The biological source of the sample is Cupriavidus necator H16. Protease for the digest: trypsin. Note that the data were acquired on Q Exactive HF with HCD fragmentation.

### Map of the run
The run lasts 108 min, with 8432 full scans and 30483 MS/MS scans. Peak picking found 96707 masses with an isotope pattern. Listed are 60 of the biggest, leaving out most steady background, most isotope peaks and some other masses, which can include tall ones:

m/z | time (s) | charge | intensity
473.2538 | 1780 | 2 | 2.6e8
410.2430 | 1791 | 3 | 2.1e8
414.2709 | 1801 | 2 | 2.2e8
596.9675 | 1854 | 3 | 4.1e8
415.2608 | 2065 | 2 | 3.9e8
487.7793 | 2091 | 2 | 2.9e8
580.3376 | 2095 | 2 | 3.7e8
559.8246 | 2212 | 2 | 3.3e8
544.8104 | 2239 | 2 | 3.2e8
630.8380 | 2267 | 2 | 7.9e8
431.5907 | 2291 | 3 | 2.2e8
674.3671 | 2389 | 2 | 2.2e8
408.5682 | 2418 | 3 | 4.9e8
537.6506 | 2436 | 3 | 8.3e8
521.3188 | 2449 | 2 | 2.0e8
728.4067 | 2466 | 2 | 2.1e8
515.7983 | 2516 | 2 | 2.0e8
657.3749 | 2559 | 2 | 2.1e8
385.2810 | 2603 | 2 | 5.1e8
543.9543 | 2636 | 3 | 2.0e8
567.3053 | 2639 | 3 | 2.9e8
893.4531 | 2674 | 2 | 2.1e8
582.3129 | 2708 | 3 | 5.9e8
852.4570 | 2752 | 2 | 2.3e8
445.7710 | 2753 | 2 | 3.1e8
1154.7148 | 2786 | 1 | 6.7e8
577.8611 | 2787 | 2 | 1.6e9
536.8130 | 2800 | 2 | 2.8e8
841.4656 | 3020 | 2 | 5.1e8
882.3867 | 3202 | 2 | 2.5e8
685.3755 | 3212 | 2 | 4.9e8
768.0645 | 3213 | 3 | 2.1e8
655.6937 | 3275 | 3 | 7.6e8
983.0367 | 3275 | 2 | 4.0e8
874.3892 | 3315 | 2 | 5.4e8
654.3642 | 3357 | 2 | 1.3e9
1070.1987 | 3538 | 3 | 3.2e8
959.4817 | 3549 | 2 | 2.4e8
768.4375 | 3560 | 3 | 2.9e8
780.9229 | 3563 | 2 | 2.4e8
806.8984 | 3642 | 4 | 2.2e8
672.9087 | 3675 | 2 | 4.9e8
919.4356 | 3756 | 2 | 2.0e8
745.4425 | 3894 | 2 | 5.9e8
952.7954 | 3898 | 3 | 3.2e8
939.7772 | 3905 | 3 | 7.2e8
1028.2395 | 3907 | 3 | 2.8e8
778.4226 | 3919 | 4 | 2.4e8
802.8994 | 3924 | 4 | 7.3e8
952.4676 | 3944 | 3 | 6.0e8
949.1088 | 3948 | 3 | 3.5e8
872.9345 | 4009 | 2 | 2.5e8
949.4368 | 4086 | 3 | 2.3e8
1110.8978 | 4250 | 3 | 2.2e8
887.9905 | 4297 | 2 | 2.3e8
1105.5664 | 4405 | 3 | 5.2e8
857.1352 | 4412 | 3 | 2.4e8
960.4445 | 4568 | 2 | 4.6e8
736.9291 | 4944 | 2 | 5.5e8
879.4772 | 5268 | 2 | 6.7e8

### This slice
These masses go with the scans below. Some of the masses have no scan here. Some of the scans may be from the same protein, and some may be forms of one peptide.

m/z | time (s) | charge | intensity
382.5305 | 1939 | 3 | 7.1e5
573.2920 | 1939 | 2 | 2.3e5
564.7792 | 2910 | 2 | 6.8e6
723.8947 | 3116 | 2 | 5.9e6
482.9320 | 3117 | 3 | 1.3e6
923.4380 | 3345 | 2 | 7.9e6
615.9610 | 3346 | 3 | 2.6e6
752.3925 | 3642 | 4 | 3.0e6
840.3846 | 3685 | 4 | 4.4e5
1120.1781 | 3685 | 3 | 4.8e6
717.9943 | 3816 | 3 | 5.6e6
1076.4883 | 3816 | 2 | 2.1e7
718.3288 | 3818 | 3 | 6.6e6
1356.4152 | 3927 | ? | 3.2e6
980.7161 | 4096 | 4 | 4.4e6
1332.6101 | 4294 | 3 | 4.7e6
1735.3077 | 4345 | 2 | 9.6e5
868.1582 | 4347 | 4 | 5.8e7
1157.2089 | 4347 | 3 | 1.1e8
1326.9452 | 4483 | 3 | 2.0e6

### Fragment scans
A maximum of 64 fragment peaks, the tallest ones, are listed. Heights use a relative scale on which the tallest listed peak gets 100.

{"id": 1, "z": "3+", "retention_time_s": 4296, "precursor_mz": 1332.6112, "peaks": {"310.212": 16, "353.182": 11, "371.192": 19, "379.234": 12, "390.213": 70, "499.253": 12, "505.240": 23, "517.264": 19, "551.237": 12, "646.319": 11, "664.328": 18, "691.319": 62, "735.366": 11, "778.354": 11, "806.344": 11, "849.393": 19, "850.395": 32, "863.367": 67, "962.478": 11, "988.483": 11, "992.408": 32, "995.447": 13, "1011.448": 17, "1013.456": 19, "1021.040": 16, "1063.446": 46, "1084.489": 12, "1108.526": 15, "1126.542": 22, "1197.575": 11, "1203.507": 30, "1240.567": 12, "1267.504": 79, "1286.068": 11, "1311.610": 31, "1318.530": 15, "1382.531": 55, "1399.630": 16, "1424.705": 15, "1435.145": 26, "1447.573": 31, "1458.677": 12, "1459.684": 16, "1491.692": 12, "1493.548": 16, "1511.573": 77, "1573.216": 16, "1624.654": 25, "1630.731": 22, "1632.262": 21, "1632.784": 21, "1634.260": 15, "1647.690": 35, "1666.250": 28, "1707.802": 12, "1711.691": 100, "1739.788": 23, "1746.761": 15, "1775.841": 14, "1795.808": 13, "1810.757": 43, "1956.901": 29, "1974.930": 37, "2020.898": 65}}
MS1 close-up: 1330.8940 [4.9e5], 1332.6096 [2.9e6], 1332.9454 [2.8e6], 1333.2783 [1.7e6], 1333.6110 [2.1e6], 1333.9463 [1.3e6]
Call: LSSTQFADYLANLC[Carbamidomethyl]DKFPIVSIEDGM[Oxidation]AEGDWDGWK as its M+1 isotope (99%)
Peaks accounted for: y3 (390.21), y4 (505.24), y5 (691.32), y6 (806.34), y7 (863.37), y8 (992.41), y9 (1063.45), y11 (1267.50), y12 (1382.53), y13 (1511.57), y14 (1624.65), y15 (1711.69), y16 (1810.76), y18 (2020.90), y19(2+) (1084.49), y22(2+) (1286.07), y24(2+) (1399.63), y25(2+) (1435.15), y26(2+) (1491.69), y27(2+) (1573.22), y28(2+) (1630.73), y29(2+) (1666.25), y30(2+) (1739.79), b5 (517.26), b6 (664.33), b7 (735.37), b8 (850.40), b9 (1013.46), b10 (1126.54), b11 (1197.58), b12 (1311.61), b13 (1424.71), b17 (1974.93), y11-CH4SO (1203.51), y12-CH4SO (1318.53), y13-CH4SO (1447.57), y15-CH4SO (1647.69), y16-CH4SO (1746.76), y26-CH4SO(2+) (1459.68), y29-CH4SO(2+) (1634.26), b4-H2O (371.19), b5-H2O (499.25), b6-H2O (646.32), b9-H2O (995.45), b10-H2O (1108.53), b17-H2O (1956.90), internal PIV (310.21)

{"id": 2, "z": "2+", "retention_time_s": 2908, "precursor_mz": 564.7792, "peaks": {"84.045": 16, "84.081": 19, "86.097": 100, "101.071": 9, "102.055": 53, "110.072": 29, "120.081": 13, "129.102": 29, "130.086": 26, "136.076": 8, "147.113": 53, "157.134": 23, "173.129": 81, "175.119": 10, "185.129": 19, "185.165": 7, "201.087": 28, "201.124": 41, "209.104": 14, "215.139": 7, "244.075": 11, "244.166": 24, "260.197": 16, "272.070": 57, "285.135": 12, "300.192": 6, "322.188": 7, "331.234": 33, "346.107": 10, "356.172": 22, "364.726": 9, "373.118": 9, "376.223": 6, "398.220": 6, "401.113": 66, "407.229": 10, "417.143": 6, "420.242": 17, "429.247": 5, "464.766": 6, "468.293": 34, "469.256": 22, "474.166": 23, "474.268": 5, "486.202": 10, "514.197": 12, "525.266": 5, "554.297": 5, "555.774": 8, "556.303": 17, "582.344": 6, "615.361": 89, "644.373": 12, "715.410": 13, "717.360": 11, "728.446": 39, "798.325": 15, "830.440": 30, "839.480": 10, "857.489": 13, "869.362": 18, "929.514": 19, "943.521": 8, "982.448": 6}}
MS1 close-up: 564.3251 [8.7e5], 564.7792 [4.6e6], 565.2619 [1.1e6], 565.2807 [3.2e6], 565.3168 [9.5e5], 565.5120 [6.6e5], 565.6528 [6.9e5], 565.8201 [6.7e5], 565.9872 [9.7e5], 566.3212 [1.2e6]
Call: C[Pyro-carbamidomethyl]GAEIFHALK (75%) or something else (25%)
Peaks accounted for: y1 (147.11), y2 (260.20), y3 (331.23), y4 (468.29), y5 (615.36), y6 (728.45), y6(2+) (364.73), y7 (857.49), y7(2+) (429.25), y8(2+) (464.77), b3 (272.07), b4 (401.11), b5 (514.20), b7 (798.33), b8 (869.36), b9 (982.45), y1-H2O (129.10), y1-NH3 (130.09), y7-H2O (839.48), y7-H2O(2+) (420.24), a3 (244.08), a4 (373.12), a5 (486.20), precursor-H2O(2+) (555.77), internal AL-CO (157.13), internal AL (185.13), internal AE (201.09), internal HA (209.10), internal FH (285.14), internal HAL (322.19), internal FHA (356.17), internal IFH (398.22), internal IFHA (469.26), E-H2O immonium (84.05), K-NH3 immonium (84.08), L/I immonium (86.10), E immonium (102.06), H immonium (110.07), F immonium (120.08)

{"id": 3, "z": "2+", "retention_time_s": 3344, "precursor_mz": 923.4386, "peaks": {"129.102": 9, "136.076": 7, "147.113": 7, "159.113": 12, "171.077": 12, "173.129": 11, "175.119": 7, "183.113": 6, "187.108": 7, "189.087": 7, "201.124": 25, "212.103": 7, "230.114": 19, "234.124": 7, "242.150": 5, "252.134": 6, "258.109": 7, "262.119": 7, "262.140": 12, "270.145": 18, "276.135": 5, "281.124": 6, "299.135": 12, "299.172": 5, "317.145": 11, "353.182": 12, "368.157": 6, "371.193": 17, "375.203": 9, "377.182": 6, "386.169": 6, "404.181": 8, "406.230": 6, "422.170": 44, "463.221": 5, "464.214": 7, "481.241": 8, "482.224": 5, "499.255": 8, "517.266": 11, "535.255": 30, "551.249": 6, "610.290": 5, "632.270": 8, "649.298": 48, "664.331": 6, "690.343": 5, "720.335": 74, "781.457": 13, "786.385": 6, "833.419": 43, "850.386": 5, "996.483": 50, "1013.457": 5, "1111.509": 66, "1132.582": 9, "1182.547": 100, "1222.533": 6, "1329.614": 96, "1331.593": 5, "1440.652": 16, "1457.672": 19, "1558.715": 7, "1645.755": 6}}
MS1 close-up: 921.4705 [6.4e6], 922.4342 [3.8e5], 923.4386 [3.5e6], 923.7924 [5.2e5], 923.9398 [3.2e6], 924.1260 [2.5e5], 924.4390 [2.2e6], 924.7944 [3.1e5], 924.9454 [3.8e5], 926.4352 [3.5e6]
Call: LSSTQFADYLANLC[Carbamidomethyl]DK (99%)
Peaks accounted for: y1 (147.11), y2 (262.14), y3 (422.17), y4 (535.26), y5 (649.30), y6 (720.34), y7 (833.42), y8 (996.48), y9 (1111.51), y10 (1182.55), y11 (1329.61), y12 (1457.67), y13 (1558.72), y14 (1645.76), b2 (201.12), b5 (517.27), b6 (664.33), b8 (850.39), b9 (1013.46), y1-H2O (129.10), y5-NH3 (632.27), y12-NH3 (1440.65), b2-H2O (183.11), b3-H2O (270.15), b4-H2O (371.19), b5-H2O (499.26), a2 (173.13), internal ST-H2O (171.08), internal ST (189.09), internal TQ-H2O (212.10), internal TQ (230.11), internal QF (276.14), internal STQ-H2O (299.14), internal LAN (299.17), internal STQ (317.15), internal TQF (377.18), internal SSTQ (404.18), internal ADYL (463.22), internal STQF (464.21), Y immonium (136.08)

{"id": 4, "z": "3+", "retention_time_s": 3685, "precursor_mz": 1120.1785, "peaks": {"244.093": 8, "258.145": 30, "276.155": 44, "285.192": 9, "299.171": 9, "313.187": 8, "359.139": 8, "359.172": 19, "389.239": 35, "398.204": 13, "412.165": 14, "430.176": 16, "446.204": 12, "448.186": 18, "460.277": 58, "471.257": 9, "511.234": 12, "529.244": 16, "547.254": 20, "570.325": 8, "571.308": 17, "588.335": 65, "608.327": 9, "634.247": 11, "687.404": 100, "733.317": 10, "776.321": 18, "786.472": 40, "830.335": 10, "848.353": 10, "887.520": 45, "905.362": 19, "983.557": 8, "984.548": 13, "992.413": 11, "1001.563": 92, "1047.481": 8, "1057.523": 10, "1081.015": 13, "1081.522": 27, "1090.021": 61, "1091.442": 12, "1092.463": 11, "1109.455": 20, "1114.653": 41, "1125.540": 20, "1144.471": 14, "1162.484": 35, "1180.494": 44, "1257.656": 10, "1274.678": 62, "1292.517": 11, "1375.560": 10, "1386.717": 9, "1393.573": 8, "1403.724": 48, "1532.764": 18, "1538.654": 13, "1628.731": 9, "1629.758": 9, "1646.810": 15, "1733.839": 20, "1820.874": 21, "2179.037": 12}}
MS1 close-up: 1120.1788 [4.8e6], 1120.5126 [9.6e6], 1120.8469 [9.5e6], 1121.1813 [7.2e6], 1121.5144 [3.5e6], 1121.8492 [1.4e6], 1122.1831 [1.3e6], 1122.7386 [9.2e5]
Call: GMSTAVGDEGGFAPNFSSNEEC[Carbamidomethyl]LNTVVQAIEK (99%)
Peaks accounted for: y2 (276.16), y3 (389.24), y4 (460.28), y5 (588.34), y6 (687.40), y7 (786.47), y8 (887.52), y9 (1001.56), y10 (1114.65), y11 (1274.68), y12 (1403.72), y13 (1532.76), y14 (1646.81), y15 (1733.84), y16 (1820.87), y19 (2179.04), y19(2+) (1090.02), y20(2+) (1125.54), b5 (448.19), b6 (547.25), b9 (848.35), b10 (905.36), b12 (1109.46), b13 (1180.49), b16 (1538.65), y2-H2O (258.15), y5-H2O (570.33), y5-NH3 (571.31), y9-H2O (983.56), y11-NH3 (1257.66), y19-H2O(2+) (1081.02), b4-H2O (359.14), b5-H2O (430.18), b6-H2O (529.24), b9-H2O (830.34), b12-H2O (1091.44), b13-H2O (1162.48), internal NE (244.09), internal VQA (299.17), internal QAI (313.19), internal PNF (359.17), internal PNFS (446.20), y19-H2O(2+) isotope (1081.52)

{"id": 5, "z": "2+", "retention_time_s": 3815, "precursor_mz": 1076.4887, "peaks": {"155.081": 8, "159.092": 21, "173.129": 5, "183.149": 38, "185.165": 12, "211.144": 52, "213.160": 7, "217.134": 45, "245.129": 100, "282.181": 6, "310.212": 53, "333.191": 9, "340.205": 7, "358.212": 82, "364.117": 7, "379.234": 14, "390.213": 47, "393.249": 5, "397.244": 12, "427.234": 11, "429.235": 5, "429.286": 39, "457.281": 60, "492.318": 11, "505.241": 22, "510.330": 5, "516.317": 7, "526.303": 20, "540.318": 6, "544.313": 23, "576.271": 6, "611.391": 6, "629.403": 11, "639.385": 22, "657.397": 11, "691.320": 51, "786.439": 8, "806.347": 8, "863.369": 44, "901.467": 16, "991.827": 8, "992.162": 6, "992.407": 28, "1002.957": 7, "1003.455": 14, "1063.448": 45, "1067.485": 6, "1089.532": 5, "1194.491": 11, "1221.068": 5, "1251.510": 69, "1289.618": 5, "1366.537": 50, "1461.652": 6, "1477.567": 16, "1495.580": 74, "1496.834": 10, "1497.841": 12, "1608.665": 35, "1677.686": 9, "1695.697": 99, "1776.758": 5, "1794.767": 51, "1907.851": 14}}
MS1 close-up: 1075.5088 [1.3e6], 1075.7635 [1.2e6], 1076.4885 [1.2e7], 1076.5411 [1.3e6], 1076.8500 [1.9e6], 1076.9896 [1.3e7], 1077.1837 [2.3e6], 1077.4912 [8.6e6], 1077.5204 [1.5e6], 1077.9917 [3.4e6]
Call: FPIVSIEDGMAEGDWDGWK (99%)
Peaks accounted for: y2 (333.19), y3 (390.21), y4 (505.24), y5 (691.32), y6 (806.35), y7 (863.37), y8 (992.41), y9 (1063.45), y10 (1194.49), y11 (1251.51), y12 (1366.54), y13 (1495.58), y14 (1608.67), y15 (1695.70), y16 (1794.77), y17 (1907.85), y18(2+) (1002.96), b2 (245.13), b3 (358.21), b4 (457.28), b5 (544.31), b6 (657.40), b7 (786.44), b8 (901.47), b10 (1089.53), b12 (1289.62), b14 (1461.65), y13-H2O (1477.57), y15-H2O (1677.69), y16-H2O (1776.76), b3-H2O (340.21), b5-H2O (526.30), b6-H2O (639.39), a2 (217.13), a4 (429.29), a5 (516.32), a6 (629.40), precursor-H2O(2+) (1067.49), internal PI-CO (183.15), internal IV-CO (185.17), internal PI (211.14), internal IV (213.16), internal PIV (310.21), internal PIVS (397.24), internal VSIE (429.24), internal PIVSI (510.33), W immonium (159.09), y18(2+) isotope (1003.46)

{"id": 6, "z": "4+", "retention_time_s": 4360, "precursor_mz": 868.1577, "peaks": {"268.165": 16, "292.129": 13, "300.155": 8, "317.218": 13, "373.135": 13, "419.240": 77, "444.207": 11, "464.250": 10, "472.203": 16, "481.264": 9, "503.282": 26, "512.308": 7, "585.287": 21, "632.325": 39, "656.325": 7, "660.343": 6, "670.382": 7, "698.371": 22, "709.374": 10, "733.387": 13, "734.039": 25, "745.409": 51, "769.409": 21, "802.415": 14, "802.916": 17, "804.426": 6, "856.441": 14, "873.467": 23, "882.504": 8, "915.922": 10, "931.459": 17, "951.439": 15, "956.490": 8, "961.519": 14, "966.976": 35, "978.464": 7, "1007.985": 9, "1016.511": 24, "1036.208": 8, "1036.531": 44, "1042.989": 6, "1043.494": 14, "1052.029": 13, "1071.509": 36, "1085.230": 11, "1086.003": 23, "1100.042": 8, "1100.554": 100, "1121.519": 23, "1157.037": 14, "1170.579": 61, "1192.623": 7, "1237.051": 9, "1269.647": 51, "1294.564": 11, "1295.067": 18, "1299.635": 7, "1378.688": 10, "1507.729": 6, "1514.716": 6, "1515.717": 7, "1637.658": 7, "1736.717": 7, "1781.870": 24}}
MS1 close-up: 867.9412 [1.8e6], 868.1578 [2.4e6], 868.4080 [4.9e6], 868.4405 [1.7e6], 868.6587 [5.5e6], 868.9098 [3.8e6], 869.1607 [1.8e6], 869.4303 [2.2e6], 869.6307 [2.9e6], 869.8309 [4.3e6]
Call: AGEDVLLALDC[Carbamidomethyl]AASEFYHEGEGVYQLEGEGLK (99%)
Peaks accounted for: y3 (317.22), y5 (503.28), y6 (632.33), y7 (745.41), y8 (873.47), y9 (1036.53), y11 (1192.62), y13 (1378.69), y14 (1507.73), y19(2+) (1086.00), y20(2+) (1121.52), y21(2+) (1157.04), y22(2+) (1237.05), y23(2+) (1294.56), y29(3+) (1071.51), b4 (373.14), b5 (472.20), b6 (585.29), b7 (698.37), b8 (769.41), b13 (1299.64), y8-NH3 (856.44), a5 (444.21), a7 (670.38), internal ALD (300.16), y23(2+) isotope (1295.07)

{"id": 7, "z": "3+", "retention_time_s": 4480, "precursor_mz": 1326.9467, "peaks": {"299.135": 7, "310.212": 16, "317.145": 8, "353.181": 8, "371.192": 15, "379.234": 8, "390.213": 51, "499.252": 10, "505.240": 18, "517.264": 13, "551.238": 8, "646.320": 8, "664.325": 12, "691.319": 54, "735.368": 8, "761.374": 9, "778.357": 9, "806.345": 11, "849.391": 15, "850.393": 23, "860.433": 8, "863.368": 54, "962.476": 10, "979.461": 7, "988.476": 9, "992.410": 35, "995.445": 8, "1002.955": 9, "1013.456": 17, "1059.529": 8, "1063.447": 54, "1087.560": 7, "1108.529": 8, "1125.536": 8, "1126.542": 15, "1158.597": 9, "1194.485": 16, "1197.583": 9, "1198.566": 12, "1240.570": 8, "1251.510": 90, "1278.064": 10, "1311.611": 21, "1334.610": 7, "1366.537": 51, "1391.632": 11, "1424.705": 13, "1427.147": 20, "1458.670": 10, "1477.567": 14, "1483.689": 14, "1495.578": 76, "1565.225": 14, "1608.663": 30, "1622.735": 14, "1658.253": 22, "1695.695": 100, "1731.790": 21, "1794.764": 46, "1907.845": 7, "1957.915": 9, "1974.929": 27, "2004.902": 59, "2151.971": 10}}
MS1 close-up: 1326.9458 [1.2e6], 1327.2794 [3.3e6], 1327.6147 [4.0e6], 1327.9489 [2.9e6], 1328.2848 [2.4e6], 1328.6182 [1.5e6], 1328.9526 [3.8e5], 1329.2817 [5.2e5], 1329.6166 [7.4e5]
Relative to scan 5, the neutral mass is about 1826.86 Da heavier. Recurring here: scan 5's y11, y12, y13, y14, y15, y16, y17 and y18(2+).
Call: LSSTQFADYLANLC[Carbamidomethyl]DKFPIVSIEDGMAEGDWDGWK (99%)
Peaks accounted for: y3 (390.21), y4 (505.24), y5 (691.32), y6 (806.35), y7 (863.37), y8 (992.41), y9 (1063.45), y10 (1194.49), y11 (1251.51), y12 (1366.54), y13 (1495.58), y14 (1608.66), y15 (1695.70), y16 (1794.76), y17 (1907.85), y18 (2004.90), y18(2+) (1002.96), y19 (2151.97), y22(2+) (1278.06), y23(2+) (1334.61), y24(2+) (1391.63), y25(2+) (1427.15), y26(2+) (1483.69), y27(2+) (1565.23), y28(2+) (1622.74), y29(2+) (1658.25), y30(2+) (1731.79), b5 (517.26), b6 (664.33), b7 (735.37), b8 (850.39), b9 (1013.46), b10 (1126.54), b11 (1197.58), b12 (1311.61), b13 (1424.71), b17 (1974.93), y13-H2O (1477.57), b4-H2O (371.19), b5-H2O (499.25), b6-H2O (646.32), b9-H2O (995.45), b10-H2O (1108.53), b17-NH3 (1957.92), b17-NH3(2+) (979.46), internal STQ-H2O (299.14), internal PIV (310.21), internal STQ (317.15)

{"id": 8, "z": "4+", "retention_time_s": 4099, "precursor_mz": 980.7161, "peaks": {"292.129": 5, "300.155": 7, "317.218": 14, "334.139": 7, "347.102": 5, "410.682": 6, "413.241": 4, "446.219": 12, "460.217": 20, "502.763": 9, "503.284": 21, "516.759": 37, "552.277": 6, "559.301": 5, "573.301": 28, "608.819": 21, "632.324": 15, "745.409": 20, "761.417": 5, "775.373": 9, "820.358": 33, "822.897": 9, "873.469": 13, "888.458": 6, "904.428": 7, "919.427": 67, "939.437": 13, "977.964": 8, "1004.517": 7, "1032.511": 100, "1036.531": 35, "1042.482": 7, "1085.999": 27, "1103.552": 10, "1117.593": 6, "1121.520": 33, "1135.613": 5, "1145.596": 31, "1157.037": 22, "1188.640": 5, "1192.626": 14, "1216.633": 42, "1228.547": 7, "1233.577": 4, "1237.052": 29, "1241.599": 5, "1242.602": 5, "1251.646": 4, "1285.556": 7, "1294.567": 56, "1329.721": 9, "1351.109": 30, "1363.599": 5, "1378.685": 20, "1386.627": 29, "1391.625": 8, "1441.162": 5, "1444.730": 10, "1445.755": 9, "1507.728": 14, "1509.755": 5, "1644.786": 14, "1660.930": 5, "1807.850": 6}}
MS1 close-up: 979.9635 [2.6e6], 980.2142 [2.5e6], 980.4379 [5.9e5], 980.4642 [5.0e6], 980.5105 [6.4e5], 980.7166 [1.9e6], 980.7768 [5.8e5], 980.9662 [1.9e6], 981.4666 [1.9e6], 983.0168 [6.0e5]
Call: AGYRAGEDVLLALDC[Carbamidomethyl]AASEFYHEGEGVYQLEGEGLK as its M+3 isotope (99%)
Peaks accounted for: y3 (317.22), y5 (503.28), y6 (632.32), y7 (745.41), y8 (873.47), y9 (1036.53), y11 (1192.63), y13 (1378.69), y14 (1507.73), y15 (1644.79), y15(2+) (822.90), y16 (1807.85), y16(2+) (904.43), y17(2+) (977.96), y18(2+) (1042.48), y19(2+) (1086.00), y20(2+) (1121.52), y21(2+) (1157.04), y22(2+) (1237.05), y23(2+) (1294.57), y24(2+) (1351.11), y25(2+) (1386.63), b3 (292.13), b8 (820.36), b8(2+) (410.68), b9 (919.43), b9(2+) (460.22), b10 (1032.51), b10(2+) (516.76), b11 (1145.60), b11(2+) (573.30), b12 (1216.63), b12(2+) (608.82), b13 (1329.72), b26(2+) (1391.63), b27(2+) (1441.16), y10-H2O (1117.59), y10-H2O(2+) (559.30), y22-NH3(2+) (1228.55), y23-H2O(2+) (1285.56), a10 (1004.52), a12 (1188.64), internal ALD (300.16), internal DC[Carbamidomethyl]A (347.10), internal LALD (413.24)

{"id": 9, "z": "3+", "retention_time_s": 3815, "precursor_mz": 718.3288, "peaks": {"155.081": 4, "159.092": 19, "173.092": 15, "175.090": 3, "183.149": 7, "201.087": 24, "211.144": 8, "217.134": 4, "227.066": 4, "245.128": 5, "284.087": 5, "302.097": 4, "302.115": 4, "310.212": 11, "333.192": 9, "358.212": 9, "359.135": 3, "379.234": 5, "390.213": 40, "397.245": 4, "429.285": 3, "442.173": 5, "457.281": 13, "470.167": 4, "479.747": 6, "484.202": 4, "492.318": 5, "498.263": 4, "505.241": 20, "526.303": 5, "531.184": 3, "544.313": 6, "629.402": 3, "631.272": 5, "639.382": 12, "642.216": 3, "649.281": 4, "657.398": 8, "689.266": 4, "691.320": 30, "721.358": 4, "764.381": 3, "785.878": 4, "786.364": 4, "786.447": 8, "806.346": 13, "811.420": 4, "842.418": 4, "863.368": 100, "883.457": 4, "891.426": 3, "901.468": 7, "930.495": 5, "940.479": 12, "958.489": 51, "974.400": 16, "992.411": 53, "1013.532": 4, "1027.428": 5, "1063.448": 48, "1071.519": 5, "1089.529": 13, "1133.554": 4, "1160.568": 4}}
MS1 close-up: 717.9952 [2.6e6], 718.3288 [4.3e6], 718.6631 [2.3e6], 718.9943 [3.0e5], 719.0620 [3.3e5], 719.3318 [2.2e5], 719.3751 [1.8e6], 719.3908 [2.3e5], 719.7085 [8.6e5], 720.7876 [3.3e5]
Call: FPIVSIEDGMAEGDWDGWK as its M+1 isotope (98%)
Peaks accounted for: y2 (333.19), y3 (390.21), y4 (505.24), y5 (691.32), y6 (806.35), y7 (863.37), y8 (992.41), y9 (1063.45), b2 (245.13), b3 (358.21), b4 (457.28), b5 (544.31), b6 (657.40), b7 (786.45), b8 (901.47), b9 (958.49), b10 (1089.53), b11 (1160.57), y8-H2O (974.40), b5-H2O (526.30), b6-H2O (639.38), b8-H2O (883.46), b9-H2O (940.48), b10-H2O (1071.52), a2 (217.13), a4 (429.29), a6 (629.40), a9 (930.50), internal AE-CO (173.09), internal PI-CO (183.15), internal AE (201.09), internal PI (211.14), internal EDG-H2O (284.09), internal EDG (302.10), internal DW (302.12), internal PIV (310.21), internal GDW (359.14), internal PIVS (397.25), W immonium (159.09)

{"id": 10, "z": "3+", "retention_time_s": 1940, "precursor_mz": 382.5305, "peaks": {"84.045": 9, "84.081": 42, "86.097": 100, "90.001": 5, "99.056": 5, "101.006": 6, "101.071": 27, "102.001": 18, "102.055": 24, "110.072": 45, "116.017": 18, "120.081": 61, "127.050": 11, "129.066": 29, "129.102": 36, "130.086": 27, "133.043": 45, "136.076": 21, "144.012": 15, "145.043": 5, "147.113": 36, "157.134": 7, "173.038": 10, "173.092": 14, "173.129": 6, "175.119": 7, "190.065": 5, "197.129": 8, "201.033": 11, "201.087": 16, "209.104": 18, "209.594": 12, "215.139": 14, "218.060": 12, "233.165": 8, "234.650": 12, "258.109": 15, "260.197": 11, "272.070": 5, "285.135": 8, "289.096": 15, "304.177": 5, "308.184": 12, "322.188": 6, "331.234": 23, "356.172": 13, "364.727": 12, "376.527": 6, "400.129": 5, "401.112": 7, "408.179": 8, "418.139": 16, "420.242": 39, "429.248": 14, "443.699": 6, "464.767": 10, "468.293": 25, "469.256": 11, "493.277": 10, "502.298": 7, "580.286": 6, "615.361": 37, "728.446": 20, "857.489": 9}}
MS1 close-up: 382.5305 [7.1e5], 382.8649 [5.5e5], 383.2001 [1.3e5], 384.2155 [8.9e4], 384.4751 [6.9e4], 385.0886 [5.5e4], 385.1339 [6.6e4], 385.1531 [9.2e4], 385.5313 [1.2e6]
Call: C[Carbamidomethyl]GAEIFHALK (99%)
Peaks accounted for: y1 (147.11), y2 (260.20), y3 (331.23), y4 (468.29), y4(2+) (234.65), y5 (615.36), y5(2+) (308.18), y6 (728.45), y6(2+) (364.73), y7 (857.49), y7(2+) (429.25), y8(2+) (464.77), y9(2+) (493.28), b2 (218.06), b3 (289.10), b4 (418.14), b7(2+) (408.18), b8(2+) (443.70), y1-H2O (129.10), y1-NH3 (130.09), y7-H2O(2+) (420.24), b4-H2O (400.13), a1 (133.04), a2 (190.07), precursor-H2O(3+) (376.53), internal GA-CO (101.07), internal GA (129.07), internal AE-CO (173.09), internal AE (201.09), internal HA (209.10), internal GAE (258.11), internal FH (285.14), internal HAL (322.19), internal FHA (356.17), internal IFHA (469.26), E-H2O immonium (84.05), K-NH3 immonium (84.08), L/I immonium (86.10), E immonium (102.06), H immonium (110.07), F immonium (120.08)

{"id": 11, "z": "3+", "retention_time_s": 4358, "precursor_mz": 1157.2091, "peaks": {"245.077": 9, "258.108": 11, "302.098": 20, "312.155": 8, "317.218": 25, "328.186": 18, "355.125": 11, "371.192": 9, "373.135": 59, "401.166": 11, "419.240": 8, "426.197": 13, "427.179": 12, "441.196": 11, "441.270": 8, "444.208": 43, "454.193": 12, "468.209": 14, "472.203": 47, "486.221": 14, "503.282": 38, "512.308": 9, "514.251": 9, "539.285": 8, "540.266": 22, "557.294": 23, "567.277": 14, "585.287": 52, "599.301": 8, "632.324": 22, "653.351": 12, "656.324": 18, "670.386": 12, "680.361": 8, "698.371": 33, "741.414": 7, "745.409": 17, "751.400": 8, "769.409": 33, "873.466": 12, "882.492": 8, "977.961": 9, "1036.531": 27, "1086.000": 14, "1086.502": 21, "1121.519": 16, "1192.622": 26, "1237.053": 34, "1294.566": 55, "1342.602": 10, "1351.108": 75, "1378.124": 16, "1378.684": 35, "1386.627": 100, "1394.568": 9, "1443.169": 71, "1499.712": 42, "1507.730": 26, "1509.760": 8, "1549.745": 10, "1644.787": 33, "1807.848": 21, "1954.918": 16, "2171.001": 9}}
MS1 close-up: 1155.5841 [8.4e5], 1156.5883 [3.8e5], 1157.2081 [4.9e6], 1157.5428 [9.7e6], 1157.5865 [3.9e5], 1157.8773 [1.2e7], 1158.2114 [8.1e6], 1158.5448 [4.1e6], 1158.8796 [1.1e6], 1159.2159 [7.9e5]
The same neutral mass as scan 6, at another charge and at about the same time. Recurring here: that scan's y9, y11, y13, y14, y19(2+), y20(2+), y22(2+) and y23(2+).
Call: AGEDVLLALDC[Carbamidomethyl]AASEFYHEGEGVYQLEGEGLK (99%)
Peaks accounted for: y3 (317.22), y5 (503.28), y6 (632.32), y7 (745.41), y8 (873.47), y9 (1036.53), y11 (1192.62), y13 (1378.68), y14 (1507.73), y15 (1644.79), y16 (1807.85), y17 (1954.92), y17(2+) (977.96), y19 (2171.00), y19(2+) (1086.00), y20(2+) (1121.52), y22(2+) (1237.05), y23(2+) (1294.57), y24(2+) (1351.11), y25(2+) (1386.63), y26(2+) (1443.17), y27(2+) (1499.71), b3 (258.11), b4 (373.14), b5 (472.20), b6 (585.29), b7 (698.37), b8 (769.41), b9 (882.49), y24-NH3(2+) (1342.60), y25-NH3(2+) (1378.12), b4-H2O (355.13), b5-H2O (454.19), b6-H2O (567.28), b7-H2O (680.36), b8-H2O (751.40), a5 (444.21), a6 (557.29), a8 (741.41), internal ED (245.08), internal GED (302.10), internal DVL (328.19), internal QLE (371.19), internal GEDV (401.17), internal DVLL (441.27), y19(2+) isotope (1086.50)

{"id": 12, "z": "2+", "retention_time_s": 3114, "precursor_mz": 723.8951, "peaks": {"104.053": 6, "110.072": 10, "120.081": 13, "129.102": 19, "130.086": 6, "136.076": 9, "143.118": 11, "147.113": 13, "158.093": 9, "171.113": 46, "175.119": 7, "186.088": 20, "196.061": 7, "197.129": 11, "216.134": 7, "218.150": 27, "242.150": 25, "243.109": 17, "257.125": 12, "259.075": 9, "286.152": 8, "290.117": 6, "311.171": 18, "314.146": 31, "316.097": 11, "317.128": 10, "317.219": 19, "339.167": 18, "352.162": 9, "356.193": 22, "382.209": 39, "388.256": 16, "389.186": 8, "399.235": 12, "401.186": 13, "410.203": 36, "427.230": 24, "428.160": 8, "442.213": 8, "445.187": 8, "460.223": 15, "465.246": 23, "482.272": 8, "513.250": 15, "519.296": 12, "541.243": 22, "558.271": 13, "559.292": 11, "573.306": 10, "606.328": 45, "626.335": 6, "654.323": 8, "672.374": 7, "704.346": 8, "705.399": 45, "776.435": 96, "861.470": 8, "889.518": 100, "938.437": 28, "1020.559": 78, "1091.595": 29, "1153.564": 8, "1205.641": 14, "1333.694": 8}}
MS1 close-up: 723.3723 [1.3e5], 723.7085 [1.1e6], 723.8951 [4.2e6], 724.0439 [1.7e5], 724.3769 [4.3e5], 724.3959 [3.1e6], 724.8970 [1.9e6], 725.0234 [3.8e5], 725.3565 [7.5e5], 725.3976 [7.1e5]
Call: LGANAMLAVSMAVAK (99%)
Peaks accounted for: y1 (147.11), y2 (218.15), y3 (317.22), y4 (388.26), y5 (519.30), y6 (606.33), y7 (705.40), y8 (776.44), y9 (889.52), y10 (1020.56), y11 (1091.60), y12 (1205.64), y14 (1333.69), b2 (171.11), b3 (242.15), b4 (356.19), b5 (427.23), b6 (558.27), y1-H2O (129.10), y1-NH3 (130.09), b4-NH3 (339.17), b5-NH3 (410.20), b6-NH3 (541.24), b7-NH3 (654.32), a2 (143.12), a5 (399.24), internal AN-CO (158.09), internal AN (186.09), internal GAN (243.11), internal ANA (257.13), internal SMA (290.12), internal GANA (314.15), internal NAM (317.13), internal AVSM (389.19), M immonium (104.05)

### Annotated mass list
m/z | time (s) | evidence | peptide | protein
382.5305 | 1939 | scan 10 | C[Carbamidomethyl]GAEIFHALK | eno
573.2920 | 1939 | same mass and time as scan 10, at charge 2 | C[Carbamidomethyl]GAEIFHALK | eno
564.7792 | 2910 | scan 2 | C[Pyro-carbamidomethyl]GAEIFHALK (uncertain) | eno, if the peptide is right
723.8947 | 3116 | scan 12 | LGANAMLAVSMAVAK | eno
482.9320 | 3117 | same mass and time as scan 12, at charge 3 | LGANAMLAVSMAVAK | eno
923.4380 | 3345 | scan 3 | LSSTQFADYLANLC[Carbamidomethyl]DK | eno
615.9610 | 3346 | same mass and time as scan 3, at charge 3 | LSSTQFADYLANLC[Carbamidomethyl]DK | eno
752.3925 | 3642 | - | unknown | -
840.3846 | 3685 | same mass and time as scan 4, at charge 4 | GMSTAVGDEGGFAPNFSSNEEC[Carbamidomethyl]LNTVVQAIEK | eno
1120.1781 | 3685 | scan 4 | GMSTAVGDEGGFAPNFSSNEEC[Carbamidomethyl]LNTVVQAIEK | eno
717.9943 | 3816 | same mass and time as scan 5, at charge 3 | FPIVSIEDGMAEGDWDGWK | eno
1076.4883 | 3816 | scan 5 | FPIVSIEDGMAEGDWDGWK | eno
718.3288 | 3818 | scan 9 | FPIVSIEDGMAEGDWDGWK as its M+1 isotope | eno
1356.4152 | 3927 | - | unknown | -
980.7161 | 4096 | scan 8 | AGYRAGEDVLLALDC[Carbamidomethyl]AASEFYHEGEGVYQLEGEGLK as its M+3 isotope | eno
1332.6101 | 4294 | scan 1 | LSSTQFADYLANLC[Carbamidomethyl]DKFPIVSIEDGM[Oxidation]AEGDWDGWK as its M+1 isotope | eno
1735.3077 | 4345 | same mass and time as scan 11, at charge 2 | AGEDVLLALDC[Carbamidomethyl]AASEFYHEGEGVYQLEGEGLK | eno
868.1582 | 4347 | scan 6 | AGEDVLLALDC[Carbamidomethyl]AASEFYHEGEGVYQLEGEGLK | eno
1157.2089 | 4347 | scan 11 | AGEDVLLALDC[Carbamidomethyl]AASEFYHEGEGVYQLEGEGLK | eno
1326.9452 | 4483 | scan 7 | LSSTQFADYLANLC[Carbamidomethyl]DKFPIVSIEDGMAEGDWDGWK | eno

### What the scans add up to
- Scans 1, 3, 4, 5, 6, 7, 8, 9, 10, 11 and 12: 8 peptides of Enolase (eno, Q0KCE2). These scans cover residues 106-120, 181-190 and 197-299 of its 429 residues. Scan 2 may belong here too.